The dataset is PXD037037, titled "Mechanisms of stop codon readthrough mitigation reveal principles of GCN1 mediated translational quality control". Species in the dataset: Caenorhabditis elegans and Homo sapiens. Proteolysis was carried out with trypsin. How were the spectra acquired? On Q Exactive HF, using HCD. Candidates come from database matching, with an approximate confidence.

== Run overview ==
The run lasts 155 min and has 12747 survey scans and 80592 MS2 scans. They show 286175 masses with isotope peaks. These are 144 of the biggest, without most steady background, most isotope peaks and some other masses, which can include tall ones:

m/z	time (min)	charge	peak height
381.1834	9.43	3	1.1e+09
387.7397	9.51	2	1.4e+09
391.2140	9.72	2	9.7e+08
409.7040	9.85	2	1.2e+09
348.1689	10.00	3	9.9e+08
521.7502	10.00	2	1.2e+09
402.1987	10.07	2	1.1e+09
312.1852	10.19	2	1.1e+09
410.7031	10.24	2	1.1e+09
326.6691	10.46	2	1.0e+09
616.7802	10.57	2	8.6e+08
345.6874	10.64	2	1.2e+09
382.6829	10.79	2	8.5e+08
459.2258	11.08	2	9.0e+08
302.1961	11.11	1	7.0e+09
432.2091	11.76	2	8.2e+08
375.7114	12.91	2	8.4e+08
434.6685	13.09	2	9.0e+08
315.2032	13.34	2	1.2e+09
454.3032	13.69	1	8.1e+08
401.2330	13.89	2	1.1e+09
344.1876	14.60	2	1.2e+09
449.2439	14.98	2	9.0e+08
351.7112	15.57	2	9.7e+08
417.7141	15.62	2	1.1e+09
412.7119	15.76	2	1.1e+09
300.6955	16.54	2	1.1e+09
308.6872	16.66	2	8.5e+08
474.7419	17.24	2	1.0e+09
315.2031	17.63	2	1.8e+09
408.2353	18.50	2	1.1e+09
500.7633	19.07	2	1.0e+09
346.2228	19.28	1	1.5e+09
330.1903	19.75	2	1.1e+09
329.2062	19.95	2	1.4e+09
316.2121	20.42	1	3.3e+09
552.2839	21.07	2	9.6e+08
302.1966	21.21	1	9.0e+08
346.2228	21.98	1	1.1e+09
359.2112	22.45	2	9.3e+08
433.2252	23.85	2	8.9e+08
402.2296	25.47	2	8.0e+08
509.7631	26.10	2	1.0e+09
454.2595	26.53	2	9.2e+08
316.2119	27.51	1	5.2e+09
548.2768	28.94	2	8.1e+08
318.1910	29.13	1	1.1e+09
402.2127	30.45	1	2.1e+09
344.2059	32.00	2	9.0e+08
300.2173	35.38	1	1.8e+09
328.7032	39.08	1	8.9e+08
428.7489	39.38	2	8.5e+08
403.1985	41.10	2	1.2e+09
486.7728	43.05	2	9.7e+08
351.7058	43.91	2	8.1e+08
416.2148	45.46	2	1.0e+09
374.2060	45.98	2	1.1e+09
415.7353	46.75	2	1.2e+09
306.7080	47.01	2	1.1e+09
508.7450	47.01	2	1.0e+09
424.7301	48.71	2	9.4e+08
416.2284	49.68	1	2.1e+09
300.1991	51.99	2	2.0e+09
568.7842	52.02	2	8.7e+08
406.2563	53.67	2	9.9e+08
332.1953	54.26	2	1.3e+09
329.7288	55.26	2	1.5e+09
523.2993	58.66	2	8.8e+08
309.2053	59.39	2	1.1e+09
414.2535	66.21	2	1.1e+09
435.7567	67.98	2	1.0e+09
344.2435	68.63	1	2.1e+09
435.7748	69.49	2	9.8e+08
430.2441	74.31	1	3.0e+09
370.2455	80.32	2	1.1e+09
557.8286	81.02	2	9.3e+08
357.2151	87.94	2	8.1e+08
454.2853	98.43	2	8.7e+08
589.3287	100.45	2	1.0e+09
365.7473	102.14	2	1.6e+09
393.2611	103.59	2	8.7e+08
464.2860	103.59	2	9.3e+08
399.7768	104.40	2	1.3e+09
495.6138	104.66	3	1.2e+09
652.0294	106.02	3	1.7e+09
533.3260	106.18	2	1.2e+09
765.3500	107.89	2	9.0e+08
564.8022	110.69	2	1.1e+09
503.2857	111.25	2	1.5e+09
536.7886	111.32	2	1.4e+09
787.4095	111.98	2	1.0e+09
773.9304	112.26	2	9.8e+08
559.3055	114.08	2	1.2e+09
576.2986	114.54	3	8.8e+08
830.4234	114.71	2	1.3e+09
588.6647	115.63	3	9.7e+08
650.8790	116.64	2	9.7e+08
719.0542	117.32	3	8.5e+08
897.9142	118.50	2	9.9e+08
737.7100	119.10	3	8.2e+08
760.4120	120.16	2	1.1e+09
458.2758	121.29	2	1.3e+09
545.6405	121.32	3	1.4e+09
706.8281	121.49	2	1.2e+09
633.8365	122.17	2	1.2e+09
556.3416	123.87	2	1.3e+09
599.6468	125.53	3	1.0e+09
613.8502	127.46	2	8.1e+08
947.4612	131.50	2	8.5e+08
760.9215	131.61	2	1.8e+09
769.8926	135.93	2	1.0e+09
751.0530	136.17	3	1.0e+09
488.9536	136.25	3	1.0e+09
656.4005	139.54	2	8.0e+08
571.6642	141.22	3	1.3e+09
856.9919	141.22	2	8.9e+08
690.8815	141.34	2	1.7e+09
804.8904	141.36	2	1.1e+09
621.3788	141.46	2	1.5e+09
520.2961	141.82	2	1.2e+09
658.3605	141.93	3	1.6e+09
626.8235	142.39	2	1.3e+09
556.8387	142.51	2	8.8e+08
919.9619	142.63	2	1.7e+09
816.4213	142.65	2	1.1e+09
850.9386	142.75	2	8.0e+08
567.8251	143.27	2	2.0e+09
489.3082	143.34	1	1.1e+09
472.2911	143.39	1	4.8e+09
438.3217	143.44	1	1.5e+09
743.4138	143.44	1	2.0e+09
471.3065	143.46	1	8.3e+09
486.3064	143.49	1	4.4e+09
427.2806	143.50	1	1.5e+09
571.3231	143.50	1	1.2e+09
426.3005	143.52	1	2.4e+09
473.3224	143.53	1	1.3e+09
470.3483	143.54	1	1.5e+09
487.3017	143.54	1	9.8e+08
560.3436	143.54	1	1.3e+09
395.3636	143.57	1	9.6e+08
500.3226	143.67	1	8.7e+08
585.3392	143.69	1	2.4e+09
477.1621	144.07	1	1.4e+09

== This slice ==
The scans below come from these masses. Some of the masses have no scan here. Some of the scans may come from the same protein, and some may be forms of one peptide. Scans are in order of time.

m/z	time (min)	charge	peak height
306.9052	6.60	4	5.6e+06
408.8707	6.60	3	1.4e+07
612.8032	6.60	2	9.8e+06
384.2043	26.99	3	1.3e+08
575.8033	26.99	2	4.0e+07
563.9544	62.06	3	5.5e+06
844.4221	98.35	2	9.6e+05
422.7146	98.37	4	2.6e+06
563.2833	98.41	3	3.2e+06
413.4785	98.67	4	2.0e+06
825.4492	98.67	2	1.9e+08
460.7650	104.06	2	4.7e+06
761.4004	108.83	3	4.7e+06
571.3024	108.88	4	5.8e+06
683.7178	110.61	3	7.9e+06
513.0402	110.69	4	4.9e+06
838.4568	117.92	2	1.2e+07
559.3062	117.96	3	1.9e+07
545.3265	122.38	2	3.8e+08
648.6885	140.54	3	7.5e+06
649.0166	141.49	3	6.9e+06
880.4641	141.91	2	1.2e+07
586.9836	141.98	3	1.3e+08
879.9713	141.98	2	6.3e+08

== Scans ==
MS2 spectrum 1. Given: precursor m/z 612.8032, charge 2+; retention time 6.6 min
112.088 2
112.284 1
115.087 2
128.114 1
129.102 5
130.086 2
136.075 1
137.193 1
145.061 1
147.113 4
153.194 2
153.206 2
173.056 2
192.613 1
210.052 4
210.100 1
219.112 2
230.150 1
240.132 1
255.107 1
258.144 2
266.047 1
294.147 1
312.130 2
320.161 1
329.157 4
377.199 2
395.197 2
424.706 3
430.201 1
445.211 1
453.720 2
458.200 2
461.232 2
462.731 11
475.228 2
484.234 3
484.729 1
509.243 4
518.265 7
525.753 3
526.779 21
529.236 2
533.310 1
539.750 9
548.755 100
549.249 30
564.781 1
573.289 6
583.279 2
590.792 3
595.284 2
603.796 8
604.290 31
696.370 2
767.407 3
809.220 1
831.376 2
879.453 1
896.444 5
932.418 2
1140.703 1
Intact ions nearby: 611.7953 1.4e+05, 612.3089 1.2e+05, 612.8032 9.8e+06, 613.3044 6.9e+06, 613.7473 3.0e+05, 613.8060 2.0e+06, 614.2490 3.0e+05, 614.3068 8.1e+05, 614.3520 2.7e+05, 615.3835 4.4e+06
Ion assignments: y1 147.113, y3 377.199, y4 533.310, y5 696.370, y6 767.407, y7 896.444, y8^2 526.779, b2 173.056, b3 329.157, b4 458.200, b5 529.236, b7^2 424.706, b8^2 475.228, b9^2 539.750, y1-H2O 129.102, y1-NH3 130.086, y2-H2O 258.144, y8-NH3^2 518.265, b3-NH3 312.130, b7-NH3 831.376, b8-NH3 932.418, a2 145.061, precursor-H2O^2 603.796, precursor-NH3^2 604.290, immonium R-NH3 112.088, immonium Y 136.075
Sequence: GDREAYRTEK
ID confidence: confident
From: Plectin/eS10 N-terminal domain-containing protein (rps-10, O01869)

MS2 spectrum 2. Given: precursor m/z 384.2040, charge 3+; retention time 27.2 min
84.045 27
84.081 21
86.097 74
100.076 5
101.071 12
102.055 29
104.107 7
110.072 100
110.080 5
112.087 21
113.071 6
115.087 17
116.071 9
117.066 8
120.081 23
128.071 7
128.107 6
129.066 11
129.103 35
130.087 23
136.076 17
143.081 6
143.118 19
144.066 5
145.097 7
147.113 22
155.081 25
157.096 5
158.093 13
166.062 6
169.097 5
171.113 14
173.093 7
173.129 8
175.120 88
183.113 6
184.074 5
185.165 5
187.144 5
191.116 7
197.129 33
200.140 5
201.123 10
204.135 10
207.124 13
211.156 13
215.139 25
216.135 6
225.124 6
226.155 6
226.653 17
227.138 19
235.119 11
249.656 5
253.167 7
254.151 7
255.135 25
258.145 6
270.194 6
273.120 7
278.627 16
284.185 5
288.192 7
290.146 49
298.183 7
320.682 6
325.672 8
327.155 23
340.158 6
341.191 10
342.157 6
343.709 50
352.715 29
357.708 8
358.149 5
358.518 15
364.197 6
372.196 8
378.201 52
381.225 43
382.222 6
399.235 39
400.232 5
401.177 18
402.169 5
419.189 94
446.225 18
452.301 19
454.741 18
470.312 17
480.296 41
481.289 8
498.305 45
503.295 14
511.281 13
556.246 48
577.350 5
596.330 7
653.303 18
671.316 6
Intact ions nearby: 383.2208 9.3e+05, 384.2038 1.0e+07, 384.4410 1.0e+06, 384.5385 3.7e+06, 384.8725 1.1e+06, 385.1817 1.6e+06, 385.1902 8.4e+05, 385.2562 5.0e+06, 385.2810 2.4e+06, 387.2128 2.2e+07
Ion assignments: y1 175.120, y2 290.146, y3 419.189, y4 556.246, y4^2 278.627, y5 653.303, y5^2 327.155, y7^2 454.741, y8^2 511.281, y8^3 341.191, b3 399.235, b4 498.305, b4^2 249.656, b5^2 298.183, y1-NH3 158.093, y2-NH3 273.120, y3-H2O 401.177, y3-NH3 402.169, y7-NH3^2 446.225, b2-H2O 225.124, b3-H2O 381.225, b3-H2O^2 191.116, b4-H2O 480.296, b5-H2O 577.350, b6-H2O^2 357.708, a1 102.055, a2 215.139, a4 470.312, precursor-H2O^3 378.201, int VP 197.129, int PH-CO 207.124, int PH 235.119, int IR 270.194, immonium E-H2O 84.045, immonium L/I 86.097, immonium H 110.072, immonium R-NH3 112.087
Sequence: EIRVPHEDR
ID confidence: confident
From: Plectin/eS10 N-terminal domain-containing protein (rps-10, O01869)

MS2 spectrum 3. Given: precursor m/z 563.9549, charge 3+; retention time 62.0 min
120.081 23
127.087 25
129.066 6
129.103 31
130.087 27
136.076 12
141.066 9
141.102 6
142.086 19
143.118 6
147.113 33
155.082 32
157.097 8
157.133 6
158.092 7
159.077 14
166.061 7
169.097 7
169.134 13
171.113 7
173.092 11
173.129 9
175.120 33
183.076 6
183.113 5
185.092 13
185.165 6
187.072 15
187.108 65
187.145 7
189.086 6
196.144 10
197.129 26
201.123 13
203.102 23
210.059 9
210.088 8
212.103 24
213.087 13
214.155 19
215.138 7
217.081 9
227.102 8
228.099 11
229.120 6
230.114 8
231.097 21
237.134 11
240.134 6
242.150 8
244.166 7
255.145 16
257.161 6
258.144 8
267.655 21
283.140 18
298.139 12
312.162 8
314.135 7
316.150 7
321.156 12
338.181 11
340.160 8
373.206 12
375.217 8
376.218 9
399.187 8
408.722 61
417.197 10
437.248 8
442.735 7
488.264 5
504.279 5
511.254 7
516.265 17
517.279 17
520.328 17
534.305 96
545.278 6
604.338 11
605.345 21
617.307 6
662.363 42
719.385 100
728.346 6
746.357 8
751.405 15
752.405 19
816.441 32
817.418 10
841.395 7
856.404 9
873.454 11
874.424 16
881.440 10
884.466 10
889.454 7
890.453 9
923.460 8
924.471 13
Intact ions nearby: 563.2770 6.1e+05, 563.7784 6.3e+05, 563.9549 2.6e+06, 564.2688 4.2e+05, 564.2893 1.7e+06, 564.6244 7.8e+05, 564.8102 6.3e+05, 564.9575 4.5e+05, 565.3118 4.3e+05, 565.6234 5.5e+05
Ion assignments: y1 175.120, y2 338.181, y3 437.248, y4 534.305, y4^2 267.655, y5 605.345, y6 662.363, y7 719.385, y8 816.441, y8^2 408.722, y9 873.454, b2 231.097, b3 417.197, b4 516.265, b5 617.307, b6 746.357, b8 874.424, y1-NH3 158.092, y2-NH3 321.156, y4-NH3 517.279, b2-H2O 213.087, b3-H2O 399.187, b6-H2O 728.346, b8-H2O 856.404, a2 203.102, int GP-CO 127.087, int AG 129.066, int AP-CO 141.102, int GP 155.082, int AP 169.097, int PV-CO 169.134, int VT-CO 173.129, int VT-H2O 183.113, int PV 197.129, int VT 201.123, int GPG 212.103, int AGPG 283.140, int EK(+58.01)-H2O 298.139, int EK(+58.01) 316.150, immonium Y 136.076
Sequence: TEK(+58.01)VTEAGPGGAPVYR
ID confidence: likely
From: Plectin/eS10 N-terminal domain-containing protein (rps-10, O01869), if the peptide is right

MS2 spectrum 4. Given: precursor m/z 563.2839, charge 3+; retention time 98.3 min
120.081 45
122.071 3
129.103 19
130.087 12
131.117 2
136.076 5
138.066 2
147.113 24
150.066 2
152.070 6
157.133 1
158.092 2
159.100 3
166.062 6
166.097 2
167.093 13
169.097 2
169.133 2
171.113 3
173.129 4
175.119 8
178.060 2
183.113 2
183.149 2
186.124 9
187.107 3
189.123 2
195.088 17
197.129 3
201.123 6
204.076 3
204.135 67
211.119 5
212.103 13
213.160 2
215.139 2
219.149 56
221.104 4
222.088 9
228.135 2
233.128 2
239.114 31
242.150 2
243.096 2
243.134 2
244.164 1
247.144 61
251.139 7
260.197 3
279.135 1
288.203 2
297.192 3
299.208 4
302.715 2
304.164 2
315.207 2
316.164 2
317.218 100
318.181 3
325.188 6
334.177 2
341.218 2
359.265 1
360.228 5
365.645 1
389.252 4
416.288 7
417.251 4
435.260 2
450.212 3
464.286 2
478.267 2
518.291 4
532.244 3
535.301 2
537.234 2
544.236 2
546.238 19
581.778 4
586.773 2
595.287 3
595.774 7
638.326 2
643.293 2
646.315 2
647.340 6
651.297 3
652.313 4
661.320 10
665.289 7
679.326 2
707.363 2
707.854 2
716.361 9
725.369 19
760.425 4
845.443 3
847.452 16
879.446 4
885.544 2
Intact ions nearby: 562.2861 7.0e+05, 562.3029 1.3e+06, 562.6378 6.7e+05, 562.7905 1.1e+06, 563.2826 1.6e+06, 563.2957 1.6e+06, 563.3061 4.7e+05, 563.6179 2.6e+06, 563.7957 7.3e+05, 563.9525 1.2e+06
Ion assignments: y1 147.113, y2 260.197, y3 359.265, y13^2 725.369, b2 239.114, b4 450.212, b6^2 365.645, b12^2 665.289, y1-H2O 129.103, y1-NH3 130.087, y13-H2O^2 716.361, b2-H2O 221.104, a2 211.119
Sequence: THPNIEGVSNLEVIK plus a calcium ion in place of two protons (+37.947 Da), site not determined
ID confidence: probable
From: Plectin/eS10 N-terminal domain-containing protein (rps-10, O01869)

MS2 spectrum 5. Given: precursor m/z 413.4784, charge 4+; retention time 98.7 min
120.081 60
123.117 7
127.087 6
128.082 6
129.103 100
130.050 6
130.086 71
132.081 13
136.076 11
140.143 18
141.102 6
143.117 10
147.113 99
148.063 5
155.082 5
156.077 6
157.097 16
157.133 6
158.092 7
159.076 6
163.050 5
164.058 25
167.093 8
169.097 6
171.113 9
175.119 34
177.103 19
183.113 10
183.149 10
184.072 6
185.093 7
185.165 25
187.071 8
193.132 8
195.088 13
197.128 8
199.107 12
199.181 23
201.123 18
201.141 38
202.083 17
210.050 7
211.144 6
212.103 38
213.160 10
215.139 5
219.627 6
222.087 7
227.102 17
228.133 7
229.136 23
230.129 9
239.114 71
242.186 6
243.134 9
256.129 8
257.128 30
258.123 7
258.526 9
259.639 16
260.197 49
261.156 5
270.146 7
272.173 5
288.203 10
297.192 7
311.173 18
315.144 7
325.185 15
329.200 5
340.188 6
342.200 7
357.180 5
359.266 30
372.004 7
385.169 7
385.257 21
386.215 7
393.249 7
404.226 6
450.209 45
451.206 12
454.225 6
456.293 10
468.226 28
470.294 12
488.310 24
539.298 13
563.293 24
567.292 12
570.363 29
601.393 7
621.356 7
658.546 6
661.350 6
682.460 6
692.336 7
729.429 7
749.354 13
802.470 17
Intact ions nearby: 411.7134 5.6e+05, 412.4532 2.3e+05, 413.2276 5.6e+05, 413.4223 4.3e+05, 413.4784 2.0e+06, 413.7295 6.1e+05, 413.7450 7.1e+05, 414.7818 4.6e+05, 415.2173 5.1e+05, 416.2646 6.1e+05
Ion assignments: y1 147.113, y2 260.197, y3 359.266, y4 488.310, y5 601.393, y7 802.470, b2 239.114, b4 450.209, b5 563.293, b6 692.336, b7 749.354, y1-H2O 129.103, y1-NH3 130.086, y2-H2O 242.186, y4-H2O 470.294, int PNI 325.185, int LEV 342.200, int NIE 357.180
Sequence: THPNIEGVSNLEVIK via the M+1 peak
ID confidence: confident
From: Plectin/eS10 N-terminal domain-containing protein (rps-10, O01869)

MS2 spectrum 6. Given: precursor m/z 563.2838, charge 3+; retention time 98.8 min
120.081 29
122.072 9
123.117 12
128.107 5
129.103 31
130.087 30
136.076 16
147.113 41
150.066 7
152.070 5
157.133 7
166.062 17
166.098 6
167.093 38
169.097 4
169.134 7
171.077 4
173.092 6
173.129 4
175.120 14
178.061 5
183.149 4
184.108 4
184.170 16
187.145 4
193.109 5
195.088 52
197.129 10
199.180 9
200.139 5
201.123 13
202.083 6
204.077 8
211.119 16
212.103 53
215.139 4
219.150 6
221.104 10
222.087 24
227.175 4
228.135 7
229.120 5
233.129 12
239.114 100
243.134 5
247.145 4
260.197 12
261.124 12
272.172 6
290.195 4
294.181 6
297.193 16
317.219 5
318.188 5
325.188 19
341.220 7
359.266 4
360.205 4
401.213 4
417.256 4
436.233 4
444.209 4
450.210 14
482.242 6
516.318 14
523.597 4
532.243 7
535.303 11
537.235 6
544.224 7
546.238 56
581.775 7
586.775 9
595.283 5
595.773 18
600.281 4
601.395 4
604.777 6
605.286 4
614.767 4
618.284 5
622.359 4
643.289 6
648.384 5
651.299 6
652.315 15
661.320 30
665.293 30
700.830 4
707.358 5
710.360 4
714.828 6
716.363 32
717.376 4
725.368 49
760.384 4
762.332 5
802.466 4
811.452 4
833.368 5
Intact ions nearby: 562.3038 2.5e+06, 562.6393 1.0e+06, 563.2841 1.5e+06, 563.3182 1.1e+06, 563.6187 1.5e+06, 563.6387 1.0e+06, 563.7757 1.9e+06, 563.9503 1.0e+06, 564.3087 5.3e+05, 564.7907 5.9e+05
The same precursor as scan 4. Recurring here: that scan's b2, b4, b12^2, y1, y2, y3 and y13^2.
Ion assignments: y1 147.113, y2 260.197, y3 359.266, y5 601.395, y7 802.466, y13^2 725.368, b2 239.114, b4 450.210, b10^2 544.224, b12^2 665.293, b13^2 714.828, y1-H2O 129.103, y1-NH3 130.087, y13-H2O^2 716.363, b2-H2O 221.104, a2 211.119, int PNI 325.188, int SNLE 444.209
Sequence: THPNIEGVSNLEVIK + a calcium ion in place of two protons (+37.947 Da) (site open)
ID confidence: probable
From: Plectin/eS10 N-terminal domain-containing protein (rps-10, O01869)

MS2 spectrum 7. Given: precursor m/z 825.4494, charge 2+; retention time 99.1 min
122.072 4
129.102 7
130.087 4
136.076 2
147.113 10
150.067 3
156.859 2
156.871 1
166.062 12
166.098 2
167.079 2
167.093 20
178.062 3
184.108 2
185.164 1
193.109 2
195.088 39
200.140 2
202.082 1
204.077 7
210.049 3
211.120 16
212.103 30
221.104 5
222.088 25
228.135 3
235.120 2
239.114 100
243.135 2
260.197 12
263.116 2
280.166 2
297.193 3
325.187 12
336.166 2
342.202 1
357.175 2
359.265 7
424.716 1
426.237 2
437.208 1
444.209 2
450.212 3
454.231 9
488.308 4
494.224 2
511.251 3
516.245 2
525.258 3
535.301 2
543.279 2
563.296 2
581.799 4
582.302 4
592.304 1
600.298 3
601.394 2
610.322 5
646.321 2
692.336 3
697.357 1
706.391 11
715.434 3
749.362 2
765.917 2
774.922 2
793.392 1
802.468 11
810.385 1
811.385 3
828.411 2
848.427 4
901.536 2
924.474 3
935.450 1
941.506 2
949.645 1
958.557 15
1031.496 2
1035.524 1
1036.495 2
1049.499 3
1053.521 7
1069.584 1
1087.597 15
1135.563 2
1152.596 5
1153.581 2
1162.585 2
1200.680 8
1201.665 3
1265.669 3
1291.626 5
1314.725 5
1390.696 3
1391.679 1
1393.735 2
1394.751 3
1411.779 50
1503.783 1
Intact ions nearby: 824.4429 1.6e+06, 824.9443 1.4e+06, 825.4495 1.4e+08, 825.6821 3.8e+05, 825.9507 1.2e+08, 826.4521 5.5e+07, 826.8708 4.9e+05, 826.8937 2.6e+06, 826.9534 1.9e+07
Compared with scan 6, this peptide measures about 37.95 Da lighter. The peaks in common include that scan's b2, b4, y1, y2, y3, y5 and y7. Moved by the same mass, divided by the ion's charge: scan 6's b10^2 to 525.258, b12^2 to 646.321, y13^2 to 706.391.
Ion assignments: y1 147.113, y2 260.197, y3 359.265, y4 488.308, y5 601.394, y6 715.434, y7 802.468, y8 901.536, y9 958.557, y10 1087.597, y11 1200.680, y12 1314.725, y13 1411.779, y13^2 706.391, y14^2 774.922, b2 239.114, b3 336.166, b4 450.212, b5 563.296, b6 692.336, b7 749.362, b8 848.427, b8^2 424.716, b9 935.450, b10 1049.499, b10^2 525.258, b11 1162.585, b11^2 581.799, b12 1291.626, b12^2 646.321, b13 1390.696, b14 1503.783, y1-H2O 129.102, y1-NH3 130.087, y10-H2O 1069.584, y10-H2O^2 535.301, y13-NH3 1394.751, y14-H2O^2 765.917, b2-H2O 221.104, b10-H2O 1031.496, b10-H2O^2 516.245, a2 211.120, int PN-CO 184.108, int NI-CO 200.140, int SN 202.082, int PN 212.103, int NI 228.135, int HP 235.120, int IE 243.135, int PNI 325.187, int LEV 342.202, int NIE 357.175, int SNLE 444.209, int PNIE 454.231, int PNIEG 511.251, int PNIEGV 610.322, b11^2+i 582.302
Sequence: THPNIEGVSNLEVIK
ID confidence: confident
From: Plectin/eS10 N-terminal domain-containing protein (rps-10, O01869)

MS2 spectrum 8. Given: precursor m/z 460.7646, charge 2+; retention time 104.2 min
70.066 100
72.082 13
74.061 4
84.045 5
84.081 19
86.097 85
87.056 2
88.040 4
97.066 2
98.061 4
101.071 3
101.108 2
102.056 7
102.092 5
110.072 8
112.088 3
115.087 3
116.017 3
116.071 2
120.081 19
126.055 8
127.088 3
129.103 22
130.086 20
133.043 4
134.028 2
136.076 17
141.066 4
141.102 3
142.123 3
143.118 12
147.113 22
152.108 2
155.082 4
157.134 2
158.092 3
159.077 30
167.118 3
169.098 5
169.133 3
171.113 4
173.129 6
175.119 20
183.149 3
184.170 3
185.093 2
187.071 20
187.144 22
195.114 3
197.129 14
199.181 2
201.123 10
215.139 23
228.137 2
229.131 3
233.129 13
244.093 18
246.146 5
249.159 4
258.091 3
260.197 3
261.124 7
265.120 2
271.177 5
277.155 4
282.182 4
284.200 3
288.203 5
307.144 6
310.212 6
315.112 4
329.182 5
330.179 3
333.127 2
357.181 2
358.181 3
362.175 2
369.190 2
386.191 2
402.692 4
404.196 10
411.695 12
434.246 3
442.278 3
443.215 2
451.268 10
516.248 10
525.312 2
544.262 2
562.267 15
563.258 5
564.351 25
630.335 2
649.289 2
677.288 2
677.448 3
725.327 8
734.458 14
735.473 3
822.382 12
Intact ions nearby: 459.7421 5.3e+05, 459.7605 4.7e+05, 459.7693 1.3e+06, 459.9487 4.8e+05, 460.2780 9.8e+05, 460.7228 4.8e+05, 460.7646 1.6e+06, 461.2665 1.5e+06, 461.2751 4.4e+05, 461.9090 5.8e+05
Ion assignments: y1 175.119, y2 288.203, y3 451.268, y4 564.351, y6 734.458, b2 187.071, b3 244.093, b4 357.181, y1-NH3 158.092, y2-NH3 271.177, a1 88.040, a2 159.077, a4 329.182, int GIL 284.200, immonium L/I 86.097, immonium R-NH3 112.088, immonium Y 136.076
Sequence: DAGILYLR
ID confidence: confident
From: Plectin/eS10 N-terminal domain-containing protein (rps-10, O01869)

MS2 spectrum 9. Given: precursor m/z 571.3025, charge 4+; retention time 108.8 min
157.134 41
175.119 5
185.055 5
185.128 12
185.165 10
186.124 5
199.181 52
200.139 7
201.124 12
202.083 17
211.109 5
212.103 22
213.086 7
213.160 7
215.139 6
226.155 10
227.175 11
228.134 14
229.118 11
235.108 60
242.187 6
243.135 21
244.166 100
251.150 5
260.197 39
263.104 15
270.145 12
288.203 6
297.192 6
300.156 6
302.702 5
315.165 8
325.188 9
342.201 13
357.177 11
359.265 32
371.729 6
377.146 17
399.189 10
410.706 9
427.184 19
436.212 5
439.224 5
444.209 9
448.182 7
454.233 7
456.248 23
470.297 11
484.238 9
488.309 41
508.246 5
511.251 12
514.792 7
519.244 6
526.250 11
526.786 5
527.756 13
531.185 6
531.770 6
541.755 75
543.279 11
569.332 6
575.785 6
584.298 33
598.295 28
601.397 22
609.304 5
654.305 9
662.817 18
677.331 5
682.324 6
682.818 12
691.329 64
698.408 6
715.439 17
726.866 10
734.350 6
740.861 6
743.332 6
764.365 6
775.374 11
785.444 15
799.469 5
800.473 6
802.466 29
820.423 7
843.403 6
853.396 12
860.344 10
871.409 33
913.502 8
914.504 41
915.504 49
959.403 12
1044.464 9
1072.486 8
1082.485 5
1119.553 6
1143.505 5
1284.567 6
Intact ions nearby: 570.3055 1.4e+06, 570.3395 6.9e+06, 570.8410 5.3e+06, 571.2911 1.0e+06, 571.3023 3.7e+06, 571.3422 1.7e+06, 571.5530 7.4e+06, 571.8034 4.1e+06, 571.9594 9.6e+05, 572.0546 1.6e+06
Relative to scan 7, the neutral mass is about 632.30 Da heavier. The peaks in common include that scan's y2, y3, y4, y5, y6 and y7. Moved by the same mass, divided by the ion's charge: scan 7's b2 to 871.409 (b7 here), b4 to 1082.485 (b9 here), b8^2 to 740.861 (b13^2 here).
Ion assignments: y2 260.197, y3 359.265, y4 488.309, y5 601.397, y6 715.439, y7 802.466, b2 263.104, b3 377.146, b4 448.182, b6 734.350, b7 871.409, b7^2 436.212, b9 1082.485, b9^2 541.755, b10^2 598.295, b11^2 662.817, b12^2 691.329, b13^2 740.861, y2-H2O 242.187, y4-H2O 470.297, y6-NH3 698.408, y7-NH3 785.444, b7-H2O 853.396, b11-NH3^2 654.305, b12-H2O^2 682.324, b12-NH3^2 682.818, b14-H2O^2 775.374, a2 235.108, int IEG 300.156, int SNL 315.165, int PNI 325.188, int LEV 342.201, int NIE 357.177, int SNLE 444.209, int PNIE 454.233, int NLEV 456.248, int PNIEG 511.251
Sequence: DFNAK(+57.02)THPNIEGVSNLEVIK
ID confidence: possible
Runners-up: DFNAKTH(+57.02)PNIEGVSNLEVIK - unlikely
Too few site-determining ions to place the modification firmly.
From: Plectin/eS10 N-terminal domain-containing protein (rps-10, O01869), if the peptide is right

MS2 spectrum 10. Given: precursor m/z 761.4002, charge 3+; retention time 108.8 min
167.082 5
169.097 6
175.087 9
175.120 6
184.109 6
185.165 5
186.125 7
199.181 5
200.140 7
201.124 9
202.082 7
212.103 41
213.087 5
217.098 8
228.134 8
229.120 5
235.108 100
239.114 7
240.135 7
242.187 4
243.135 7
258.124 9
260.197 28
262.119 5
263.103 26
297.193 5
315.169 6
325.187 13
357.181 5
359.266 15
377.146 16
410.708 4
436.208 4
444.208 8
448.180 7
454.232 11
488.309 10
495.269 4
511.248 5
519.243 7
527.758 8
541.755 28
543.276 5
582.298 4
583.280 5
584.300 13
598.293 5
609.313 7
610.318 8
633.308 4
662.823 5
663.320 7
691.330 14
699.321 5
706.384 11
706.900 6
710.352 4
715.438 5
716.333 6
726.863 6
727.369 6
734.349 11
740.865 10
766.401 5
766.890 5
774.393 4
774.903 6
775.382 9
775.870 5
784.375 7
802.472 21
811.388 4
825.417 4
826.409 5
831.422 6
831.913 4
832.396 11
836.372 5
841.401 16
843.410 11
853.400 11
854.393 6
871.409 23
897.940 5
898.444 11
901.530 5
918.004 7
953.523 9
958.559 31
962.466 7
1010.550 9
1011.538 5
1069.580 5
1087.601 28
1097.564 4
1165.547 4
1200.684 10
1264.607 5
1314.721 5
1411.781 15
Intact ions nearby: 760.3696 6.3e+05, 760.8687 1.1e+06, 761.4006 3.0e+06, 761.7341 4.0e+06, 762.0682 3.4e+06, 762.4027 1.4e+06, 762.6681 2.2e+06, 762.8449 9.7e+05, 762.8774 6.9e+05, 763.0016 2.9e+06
Relative to scan 7, the neutral mass is about 632.29 Da heavier. Shared peaks include scan 7's y6, y7, y8, y9, y10, y11, y12 and y13. Shifted by that mass, divided by the ion's charge: that scan's b2 to 871.409 (b7 here), b8^2 to 740.865 (b13^2 here), b10^2 to 841.401 (b15^2 here), b11^2 to 897.940 (b16^2 here), b12^2 to 962.466 (b17^2 here).
Ion assignments: y2 260.197, y3 359.266, y4 488.309, y6 715.438, y7 802.472, y8 901.530, y9 958.559, y10 1087.601, y11 1200.684, y12 1314.721, y13 1411.781, y16^2 918.004, y17^2 953.523, y18^2 1010.550, b2 263.103, b3 377.146, b4 448.180, b6 734.349, b7 871.409, b7^2 436.208, b9^2 541.755, b10^2 598.293, b11^2 662.823, b12^2 691.330, b13^2 740.865, b14^2 784.375, b15^2 841.401, b16^2 897.940, b17^2 962.466, y2-H2O 242.187, y10-H2O 1069.580, b6-H2O 716.333, b7-H2O 853.400, b14-H2O^2 775.382, b14-NH3^2 775.870, b15-H2O^2 832.396, a2 235.108, a7 843.410, int PN-CO 184.109, int NI-CO 200.140, int EV-CO 201.124, int SN 202.082, int PN 212.103, int NI 228.134, int EV 229.120, int TH 239.114, int IE 243.135, int FN 262.119, int SNL 315.169, int PNI 325.187, int SNLE 444.208, int PNIE 454.232, int AK(+57.02)TH 495.269, int PNIEG 511.248, int PNIEGV 610.318, b11^2+i 663.320
Sequence: DFNAK(+57.02)THPNIEGVSNLEVIK
ID confidence: likely
From: Plectin/eS10 N-terminal domain-containing protein (rps-10, O01869), if the peptide is right

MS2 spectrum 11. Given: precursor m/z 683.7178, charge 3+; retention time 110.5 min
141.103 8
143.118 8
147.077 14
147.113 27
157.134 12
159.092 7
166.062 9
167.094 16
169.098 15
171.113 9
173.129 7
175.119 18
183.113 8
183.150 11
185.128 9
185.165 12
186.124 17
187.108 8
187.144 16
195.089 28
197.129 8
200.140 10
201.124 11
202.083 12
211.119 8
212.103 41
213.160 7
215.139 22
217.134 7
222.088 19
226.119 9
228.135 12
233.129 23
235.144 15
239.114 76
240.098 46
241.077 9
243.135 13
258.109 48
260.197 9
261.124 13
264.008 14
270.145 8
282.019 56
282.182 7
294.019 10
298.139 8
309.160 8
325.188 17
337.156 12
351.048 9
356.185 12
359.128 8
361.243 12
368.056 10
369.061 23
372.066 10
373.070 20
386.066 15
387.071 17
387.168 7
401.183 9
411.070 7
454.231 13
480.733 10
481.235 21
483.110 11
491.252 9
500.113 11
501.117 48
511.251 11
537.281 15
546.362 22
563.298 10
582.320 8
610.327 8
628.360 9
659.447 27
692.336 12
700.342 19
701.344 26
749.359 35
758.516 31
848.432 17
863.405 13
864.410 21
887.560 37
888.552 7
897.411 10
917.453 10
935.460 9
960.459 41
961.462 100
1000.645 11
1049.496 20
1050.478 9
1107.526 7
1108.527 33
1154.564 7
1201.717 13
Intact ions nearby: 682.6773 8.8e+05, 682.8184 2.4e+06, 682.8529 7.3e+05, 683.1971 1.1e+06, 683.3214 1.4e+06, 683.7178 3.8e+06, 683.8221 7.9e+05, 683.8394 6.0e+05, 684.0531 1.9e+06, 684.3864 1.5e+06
Relative to scan 7, the neutral mass is about 399.25 Da heavier. The peaks in common include scan 7's b5, b6, b7, b8, b9, b10, y1 and y2. Moved by the same mass: that scan's y3 to 758.516 (y6 here), y4 to 887.560 (y7 here), y5 to 1000.645 (y8 here), y7 to 1201.717 (y10 here).
Ion assignments: y1 147.113, y2 260.197, y3 361.243, y4 546.362, y5 659.447, y6 758.516, y7 887.560, y8 1000.645, y10 1201.717, b2 239.114, b5 563.298, b6 692.336, b7 749.359, b8 848.432, b9 935.460, b10 1049.496, b9-H2O 917.453, a2 211.119, int PNI 325.188, int PNIE 454.231, int PNIEG 511.251
Sequence: THPNIEGVSNLEVIK(+57.02)TLK
ID confidence: probable
From: Plectin/eS10 N-terminal domain-containing protein (rps-10, O01869)

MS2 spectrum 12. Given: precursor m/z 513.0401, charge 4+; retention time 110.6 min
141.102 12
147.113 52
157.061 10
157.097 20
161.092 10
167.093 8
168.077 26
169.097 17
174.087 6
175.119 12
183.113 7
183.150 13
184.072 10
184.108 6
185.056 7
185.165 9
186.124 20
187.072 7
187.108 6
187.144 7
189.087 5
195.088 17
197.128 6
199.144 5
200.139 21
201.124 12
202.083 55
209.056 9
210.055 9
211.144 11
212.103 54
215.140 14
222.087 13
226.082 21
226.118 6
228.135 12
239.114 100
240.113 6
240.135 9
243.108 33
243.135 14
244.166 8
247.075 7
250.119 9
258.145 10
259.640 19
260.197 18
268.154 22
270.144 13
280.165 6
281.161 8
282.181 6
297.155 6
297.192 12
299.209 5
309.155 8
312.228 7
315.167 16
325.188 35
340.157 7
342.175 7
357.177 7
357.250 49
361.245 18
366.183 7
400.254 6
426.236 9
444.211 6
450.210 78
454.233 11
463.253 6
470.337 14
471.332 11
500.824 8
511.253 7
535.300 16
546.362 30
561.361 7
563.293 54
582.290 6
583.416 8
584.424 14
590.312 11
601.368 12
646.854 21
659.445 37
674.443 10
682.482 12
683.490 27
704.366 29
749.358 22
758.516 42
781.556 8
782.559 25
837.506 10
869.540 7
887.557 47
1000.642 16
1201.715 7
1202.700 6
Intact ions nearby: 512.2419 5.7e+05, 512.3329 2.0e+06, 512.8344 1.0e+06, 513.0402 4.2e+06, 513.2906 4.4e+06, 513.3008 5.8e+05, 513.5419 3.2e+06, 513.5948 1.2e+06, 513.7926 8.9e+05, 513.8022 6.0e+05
The same neutral mass as scan 11, in a different charge state and at about the same time. Shared peaks include scan 11's y2, y3, y4, y5, y6, y7, y8 and y10.
Ion assignments: y1 147.113, y2 260.197, y3 361.245, y4 546.362, y5 659.445, y6 758.516, y7 887.557, y8 1000.642, y8^2 500.824, y10 1201.715, b2 239.114, b4 450.210, b5 563.293, b7 749.358, y7-H2O 869.540, a5 535.300, int SNL-H2O 297.155, int SNL 315.167, int PNI 325.188, int NIE 357.177, int IK(+57.02)T 400.254, int SNLE 444.211, int PNIE 454.233, int PNIEG 511.253
Sequence: THPNIEGVSNLEVIK(+57.02)TLK
ID confidence: probable
From: Plectin/eS10 N-terminal domain-containing protein (rps-10, O01869)

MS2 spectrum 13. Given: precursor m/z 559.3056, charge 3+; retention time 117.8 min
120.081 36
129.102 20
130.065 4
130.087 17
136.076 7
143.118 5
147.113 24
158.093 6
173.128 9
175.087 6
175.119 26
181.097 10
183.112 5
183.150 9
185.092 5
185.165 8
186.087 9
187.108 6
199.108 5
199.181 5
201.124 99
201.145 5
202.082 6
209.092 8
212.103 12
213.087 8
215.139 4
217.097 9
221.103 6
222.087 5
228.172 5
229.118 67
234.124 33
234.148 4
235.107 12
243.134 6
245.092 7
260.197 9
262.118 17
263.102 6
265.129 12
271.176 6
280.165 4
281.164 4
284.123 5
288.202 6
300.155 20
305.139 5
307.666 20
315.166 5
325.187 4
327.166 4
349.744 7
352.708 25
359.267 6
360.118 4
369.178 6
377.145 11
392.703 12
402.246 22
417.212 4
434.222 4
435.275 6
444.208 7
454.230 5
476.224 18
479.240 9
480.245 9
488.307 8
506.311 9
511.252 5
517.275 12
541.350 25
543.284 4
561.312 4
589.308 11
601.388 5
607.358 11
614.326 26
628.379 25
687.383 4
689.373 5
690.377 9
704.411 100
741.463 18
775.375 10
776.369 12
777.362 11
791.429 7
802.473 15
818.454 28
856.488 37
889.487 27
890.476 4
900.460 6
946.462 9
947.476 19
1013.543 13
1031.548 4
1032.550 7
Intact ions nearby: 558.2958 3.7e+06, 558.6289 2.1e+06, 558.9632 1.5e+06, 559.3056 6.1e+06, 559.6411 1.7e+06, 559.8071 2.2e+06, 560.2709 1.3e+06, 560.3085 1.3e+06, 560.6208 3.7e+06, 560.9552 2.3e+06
Ion assignments: y1 147.113, y2 260.197, y3 359.267, y4 488.307, y5 601.388, y7 802.473, b2 265.129, b4 476.224, b5 589.308, b7 775.375, y1-H2O 129.102, y1-NH3 130.087, a5 561.312
Sequence: (+26.02)-THPNIEGVSNLEVIK
ID confidence: unlikely
From: Plectin/eS10 N-terminal domain-containing protein (rps-10, O01869), if the peptide is right

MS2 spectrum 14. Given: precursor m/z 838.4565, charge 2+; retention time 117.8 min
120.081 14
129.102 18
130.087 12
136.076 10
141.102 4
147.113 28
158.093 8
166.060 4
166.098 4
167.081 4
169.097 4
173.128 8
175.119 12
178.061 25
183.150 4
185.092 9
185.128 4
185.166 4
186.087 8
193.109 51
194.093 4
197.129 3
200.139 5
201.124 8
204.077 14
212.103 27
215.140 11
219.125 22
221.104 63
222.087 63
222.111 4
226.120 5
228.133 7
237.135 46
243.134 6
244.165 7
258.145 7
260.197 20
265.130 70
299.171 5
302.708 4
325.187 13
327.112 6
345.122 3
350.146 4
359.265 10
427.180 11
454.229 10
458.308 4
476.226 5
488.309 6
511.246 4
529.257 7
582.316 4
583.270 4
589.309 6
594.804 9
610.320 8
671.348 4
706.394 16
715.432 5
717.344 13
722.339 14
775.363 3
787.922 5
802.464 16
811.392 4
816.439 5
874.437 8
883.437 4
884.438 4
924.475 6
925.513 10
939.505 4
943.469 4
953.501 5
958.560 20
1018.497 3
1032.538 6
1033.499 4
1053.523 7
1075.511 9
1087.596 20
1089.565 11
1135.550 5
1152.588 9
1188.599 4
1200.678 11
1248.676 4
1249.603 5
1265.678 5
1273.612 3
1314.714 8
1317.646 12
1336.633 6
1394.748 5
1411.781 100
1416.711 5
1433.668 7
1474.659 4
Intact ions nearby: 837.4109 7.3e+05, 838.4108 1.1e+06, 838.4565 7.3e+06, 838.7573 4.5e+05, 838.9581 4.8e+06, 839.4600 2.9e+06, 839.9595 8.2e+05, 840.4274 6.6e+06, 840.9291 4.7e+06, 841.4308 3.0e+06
Ion assignments: y1 147.113, y2 260.197, y3 359.265, y4 488.309, y6 715.432, y7 802.464, y9 958.560, y10 1087.596, y11 1200.678, y12 1314.714, y13 1411.781, y13^2 706.394, b2 265.130, b4 476.226, b5 589.309, b7 775.363, b8 874.437, b10 1075.511, b11 1188.599, b11^2 594.804, b12 1317.646, b13 1416.711, y1-H2O 129.102, y1-NH3 130.087, y13-NH3 1394.748, b9-H2O 943.469, b10-H2O^2 529.257, a2 237.135, int NI-CO 200.139, int PN 212.103, int IE-CO 215.140, int NI 228.133, int IE 243.134, int PNI 325.187, int PNIE 454.229, int PNIEGV 610.320
Sequence: (+26.02)-THPNIEGVSNLEVIK
ID confidence: unlikely
From: Plectin/eS10 N-terminal domain-containing protein (rps-10, O01869), if the peptide is right

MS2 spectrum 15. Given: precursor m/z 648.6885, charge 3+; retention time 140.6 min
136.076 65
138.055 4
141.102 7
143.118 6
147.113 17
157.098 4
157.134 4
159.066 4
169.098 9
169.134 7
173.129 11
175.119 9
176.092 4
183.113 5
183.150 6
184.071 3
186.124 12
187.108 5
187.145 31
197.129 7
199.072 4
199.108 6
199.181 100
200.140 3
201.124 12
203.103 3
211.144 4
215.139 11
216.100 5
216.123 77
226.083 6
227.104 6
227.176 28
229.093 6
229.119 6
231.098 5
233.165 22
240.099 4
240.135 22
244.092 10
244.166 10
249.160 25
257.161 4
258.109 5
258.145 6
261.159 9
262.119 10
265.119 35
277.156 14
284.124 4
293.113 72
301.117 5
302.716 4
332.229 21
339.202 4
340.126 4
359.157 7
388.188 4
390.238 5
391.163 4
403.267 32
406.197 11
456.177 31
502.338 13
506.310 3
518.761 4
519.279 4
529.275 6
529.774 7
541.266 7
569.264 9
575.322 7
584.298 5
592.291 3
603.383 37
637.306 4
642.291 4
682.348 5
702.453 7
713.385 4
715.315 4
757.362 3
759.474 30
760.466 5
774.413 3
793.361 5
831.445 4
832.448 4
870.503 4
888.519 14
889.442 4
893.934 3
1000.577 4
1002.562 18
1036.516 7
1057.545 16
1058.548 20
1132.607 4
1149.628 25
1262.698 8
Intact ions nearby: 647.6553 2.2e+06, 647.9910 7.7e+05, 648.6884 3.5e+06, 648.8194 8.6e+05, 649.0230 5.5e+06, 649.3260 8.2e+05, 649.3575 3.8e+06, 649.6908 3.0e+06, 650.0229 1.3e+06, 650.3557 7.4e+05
Ion assignments: y1 147.113, y2 332.229, y3 403.267, y4 502.338, y5 603.383, y6 702.453, y7 759.474, y8 888.519, y9 1002.562, y10 1149.628, y10^2 575.322, y11 1262.698, y12^2 713.385, b2 227.176, b3 390.238, b4 519.279, b5 682.348, y8-H2O 870.503, y10-NH3 1132.607, a2 199.181, int GVT-H2O 240.135, int GVT 258.145, int NEG 301.117, int IYE-H2O 388.188, int FNE 391.163, int IYE 406.197, int YEY 456.177, int IYEY 569.264, immonium Y 136.076
Sequence: LIYEYLFNEGVTVAK(+57.02)K
ID confidence: possible
Runners-up: LIYEYLFNEGVTVAKK(+57.02) - unlikely
Too few site-determining ions to place the modification firmly.
From: Plectin/eS10 N-terminal domain-containing protein (rps-10, O01869)

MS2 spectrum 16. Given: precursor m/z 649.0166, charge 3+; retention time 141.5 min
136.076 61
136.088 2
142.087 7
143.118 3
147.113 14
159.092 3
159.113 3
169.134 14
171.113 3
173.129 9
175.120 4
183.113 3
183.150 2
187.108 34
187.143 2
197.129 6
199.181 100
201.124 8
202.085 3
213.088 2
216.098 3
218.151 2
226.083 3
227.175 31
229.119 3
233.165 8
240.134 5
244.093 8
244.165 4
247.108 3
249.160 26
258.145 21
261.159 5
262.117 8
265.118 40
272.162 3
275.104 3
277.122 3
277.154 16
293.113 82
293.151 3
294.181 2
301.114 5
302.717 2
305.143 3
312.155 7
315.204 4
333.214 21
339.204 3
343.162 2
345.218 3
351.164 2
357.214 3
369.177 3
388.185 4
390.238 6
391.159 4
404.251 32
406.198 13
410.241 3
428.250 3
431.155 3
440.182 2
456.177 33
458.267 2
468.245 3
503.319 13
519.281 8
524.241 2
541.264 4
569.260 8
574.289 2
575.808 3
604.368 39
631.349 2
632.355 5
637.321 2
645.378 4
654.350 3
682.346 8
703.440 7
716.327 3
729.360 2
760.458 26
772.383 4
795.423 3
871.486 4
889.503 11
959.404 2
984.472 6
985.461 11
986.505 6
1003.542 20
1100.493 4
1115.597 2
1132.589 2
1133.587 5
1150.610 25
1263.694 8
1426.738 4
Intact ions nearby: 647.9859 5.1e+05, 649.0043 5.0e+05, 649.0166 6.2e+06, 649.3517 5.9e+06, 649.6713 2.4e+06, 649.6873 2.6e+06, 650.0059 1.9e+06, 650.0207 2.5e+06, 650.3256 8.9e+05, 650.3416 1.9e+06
Ion assignments: y1 147.113, y2 333.214, y3 404.251, y4 503.319, y5 604.368, y6 703.440, y7 760.458, y8 889.503, y9 1003.542, y10 1150.610, y10^2 575.808, y11 1263.694, y11^2 632.355, b2 227.175, b3 390.238, b4 519.281, b5 682.346, b6 795.423, y2-H2O 315.204, y8-H2O 871.486, y10-NH3 1133.587, a2 199.181, a5 654.350, int VA-CO 143.118, int VA 171.113, int VT-CO 173.129, int VT-H2O 183.113, int VT 201.124, int NE-CO 216.098, int NE-H2O 226.083, int LF-CO 233.165, int NE 244.093, int IY-CO 249.160, int AK(+58.01) 258.145, int LF 261.159, int FN 262.117, int YE-CO 265.118, int TVA 272.162, int YE-H2O 275.104, int IY 277.154, int YE 293.113, int NEG 301.114, int VAK(+58.01) 357.214, int IYE-H2O 388.185, int FNE 391.159, int IYE 406.198, int YEY 456.177, int IYEY 569.260, immonium Y 136.076
Sequence: LIYEYLFNEGVTVAK(+58.01)K
ID confidence: likely
From: Plectin/eS10 N-terminal domain-containing protein (rps-10, O01869), if the peptide is right

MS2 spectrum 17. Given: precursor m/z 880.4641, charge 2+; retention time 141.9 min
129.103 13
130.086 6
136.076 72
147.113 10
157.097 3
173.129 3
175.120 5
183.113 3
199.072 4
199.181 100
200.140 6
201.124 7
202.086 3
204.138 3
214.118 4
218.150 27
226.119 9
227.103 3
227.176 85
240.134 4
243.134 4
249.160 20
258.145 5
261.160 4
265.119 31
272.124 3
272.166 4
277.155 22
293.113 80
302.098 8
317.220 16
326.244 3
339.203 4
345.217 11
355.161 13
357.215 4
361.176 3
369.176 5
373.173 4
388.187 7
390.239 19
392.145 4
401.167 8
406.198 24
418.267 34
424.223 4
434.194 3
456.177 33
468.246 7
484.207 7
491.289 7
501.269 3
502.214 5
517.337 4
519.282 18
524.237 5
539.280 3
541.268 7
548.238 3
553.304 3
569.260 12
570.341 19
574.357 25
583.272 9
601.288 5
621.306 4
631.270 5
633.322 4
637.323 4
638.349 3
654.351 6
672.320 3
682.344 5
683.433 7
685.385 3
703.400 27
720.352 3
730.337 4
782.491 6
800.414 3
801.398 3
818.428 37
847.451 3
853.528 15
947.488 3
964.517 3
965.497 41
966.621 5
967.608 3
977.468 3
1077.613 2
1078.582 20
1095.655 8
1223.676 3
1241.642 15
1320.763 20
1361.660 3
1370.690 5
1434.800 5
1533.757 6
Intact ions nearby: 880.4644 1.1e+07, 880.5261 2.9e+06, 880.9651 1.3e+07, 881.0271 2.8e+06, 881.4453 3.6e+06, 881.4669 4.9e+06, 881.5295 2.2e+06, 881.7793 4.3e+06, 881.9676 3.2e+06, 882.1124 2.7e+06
Ion assignments: y1 147.113, y2 218.150, y3 317.220, y4 418.267, y5 517.337, y6 574.357, y7 703.400, y8 818.428, y9 965.497, y10 1078.582, y11 1241.642, y12 1370.690, y13 1533.757, b2 227.176, b3 390.239, b4 519.282, b5 682.344, y1-H2O 129.103, y1-NH3 130.086, y2-H2O 200.140, y2-NH3 201.124, y7-H2O 685.385, y8-H2O 800.414, y8-NH3 801.398, y9-H2O 947.488, b4-H2O 501.269, a2 199.181, a4 491.289, a5 654.351, int GV 157.097, int GVT-H2O 240.134, int IY-CO 249.160, int GVT 258.145, int LF 261.160, int YE-CO 265.119, int IY 277.155, int YE 293.113, int N(+0.98)EG 302.098, int GVTV 357.215, int IYE-H2O 388.187, int FN(+0.98)E 392.145, int N(+0.98)EGV 401.167, int IYE 406.198, int YLF 424.223, int YEY 456.177, int IYEY 569.260, immonium Y 136.076
Sequence: LIYEYLFN(+0.98)EGVTVAK
ID confidence: confident
From: Plectin/eS10 N-terminal domain-containing protein (rps-10, O01869)

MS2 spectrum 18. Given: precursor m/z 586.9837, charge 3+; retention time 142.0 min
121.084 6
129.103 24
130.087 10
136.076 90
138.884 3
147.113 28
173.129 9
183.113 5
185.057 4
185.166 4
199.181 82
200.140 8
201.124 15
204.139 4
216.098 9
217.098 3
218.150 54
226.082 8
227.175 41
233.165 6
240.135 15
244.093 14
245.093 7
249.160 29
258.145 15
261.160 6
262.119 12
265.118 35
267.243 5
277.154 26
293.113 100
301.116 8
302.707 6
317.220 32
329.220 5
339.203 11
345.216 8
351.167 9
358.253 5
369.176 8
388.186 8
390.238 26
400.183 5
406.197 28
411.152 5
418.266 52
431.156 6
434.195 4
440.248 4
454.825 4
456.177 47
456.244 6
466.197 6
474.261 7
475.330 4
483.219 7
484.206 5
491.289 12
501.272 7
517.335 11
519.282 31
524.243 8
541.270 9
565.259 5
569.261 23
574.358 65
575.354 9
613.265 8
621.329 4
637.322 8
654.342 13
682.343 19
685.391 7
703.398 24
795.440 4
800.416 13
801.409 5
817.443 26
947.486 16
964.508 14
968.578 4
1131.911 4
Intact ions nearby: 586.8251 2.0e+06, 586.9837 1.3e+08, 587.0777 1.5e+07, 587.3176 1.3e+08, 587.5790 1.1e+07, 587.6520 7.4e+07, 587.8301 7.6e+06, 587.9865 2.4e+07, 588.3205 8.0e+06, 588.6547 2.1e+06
Relative to scan 17, this peptide measures about 0.98 Da lighter. Recurring here: that scan's b5, y1, y2, y3, y4, y5, y6 and y7. Shifted by that mass: that scan's y8 to 817.443, y9 to 964.508.
Ion assignments: y1 147.113, y2 218.150, y3 317.220, y4 418.266, y5 517.335, y6 574.358, y7 703.398, y8 817.443, y9 964.508, b2 227.175, b3 390.238, b4 519.282, b5 682.343, y1-H2O 129.103, y1-NH3 130.087, y2-H2O 200.140, y2-NH3 201.124, y7-H2O 685.391, y8-NH3 800.416, y9-NH3 947.486, b4-H2O 501.272, a2 199.181, a4 491.289, int NE-CO 216.098, int NE-H2O 226.082, int LF-CO 233.165, int GVT-H2O 240.135, int NE 244.093, int IY-CO 249.160, int GVT 258.145, int LF 261.160, int FN 262.119, int YE-CO 265.118, int IY 277.154, int YE 293.113, int NEG 301.116, int IYE-H2O 388.186, int NEGV 400.183, int IYE 406.197, int YEY 456.177, int IYEY 569.261, immonium Y 136.076
Sequence: LIYEYLFNEGVTVAK
ID confidence: confident
From: Plectin/eS10 N-terminal domain-containing protein (rps-10, O01869)

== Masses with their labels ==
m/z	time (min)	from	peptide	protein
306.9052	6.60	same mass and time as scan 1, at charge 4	GDREAYRTEK	rps-10
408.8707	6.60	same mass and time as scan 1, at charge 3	GDREAYRTEK	rps-10
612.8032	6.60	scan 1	GDREAYRTEK	rps-10
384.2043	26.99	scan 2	EIRVPHEDR	rps-10
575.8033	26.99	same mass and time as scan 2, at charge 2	EIRVPHEDR	rps-10
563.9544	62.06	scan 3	TEK(+58.01)VTEAGPGGAPVYR (uncertain)	rps-10, if the peptide is right
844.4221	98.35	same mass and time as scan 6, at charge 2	THPNIEGVSNLEVIK, carrying a calcium ion in place of two protons (+37.947 Da) at an undetermined site	rps-10
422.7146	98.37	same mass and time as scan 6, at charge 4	THPNIEGVSNLEVIK + a calcium ion in place of two protons (+37.947 Da) (site open)	rps-10
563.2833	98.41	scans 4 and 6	THPNIEGVSNLEVIK, carrying a calcium ion in place of two protons (+37.947 Da) at an undetermined site	rps-10
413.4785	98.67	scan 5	THPNIEGVSNLEVIK via the M+1 peak	rps-10
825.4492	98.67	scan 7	THPNIEGVSNLEVIK	rps-10
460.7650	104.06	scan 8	DAGILYLR	rps-10
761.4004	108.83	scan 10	DFNAK(+57.02)THPNIEGVSNLEVIK (uncertain)	rps-10, if the peptide is right
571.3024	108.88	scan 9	DFNAK(+57.02)THPNIEGVSNLEVIK (uncertain)	rps-10, if the peptide is right
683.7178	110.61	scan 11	THPNIEGVSNLEVIK(+57.02)TLK	rps-10
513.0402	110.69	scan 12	THPNIEGVSNLEVIK(+57.02)TLK	rps-10
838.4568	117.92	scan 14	(+26.02)-THPNIEGVSNLEVIK (only a guess)	rps-10, if the peptide is right
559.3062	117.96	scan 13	(+26.02)-THPNIEGVSNLEVIK (only a guess)	rps-10, if the peptide is right
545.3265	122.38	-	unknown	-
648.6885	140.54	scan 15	LIYEYLFNEGVTVAK(+57.02)K (site uncertain)	rps-10
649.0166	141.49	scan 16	LIYEYLFNEGVTVAK(+58.01)K (uncertain)	rps-10, if the peptide is right
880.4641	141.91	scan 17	LIYEYLFN(+0.98)EGVTVAK	rps-10
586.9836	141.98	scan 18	LIYEYLFNEGVTVAK	rps-10
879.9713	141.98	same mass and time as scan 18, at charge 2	LIYEYLFNEGVTVAK	rps-10

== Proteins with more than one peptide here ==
- Scans 1, 2, 4, 5, 6, 7, 8, 11, 12, 15, 17 and 18: 7 peptides of Plectin/eS10 N-terminal domain-containing protein (rps-10, O01869). These scans cover residues 10-25, 31-48, 71-78, 98-106 and 116-125 of its 149 residues. Scans 3, 9, 10, 13, 14 and 16 may belong here too.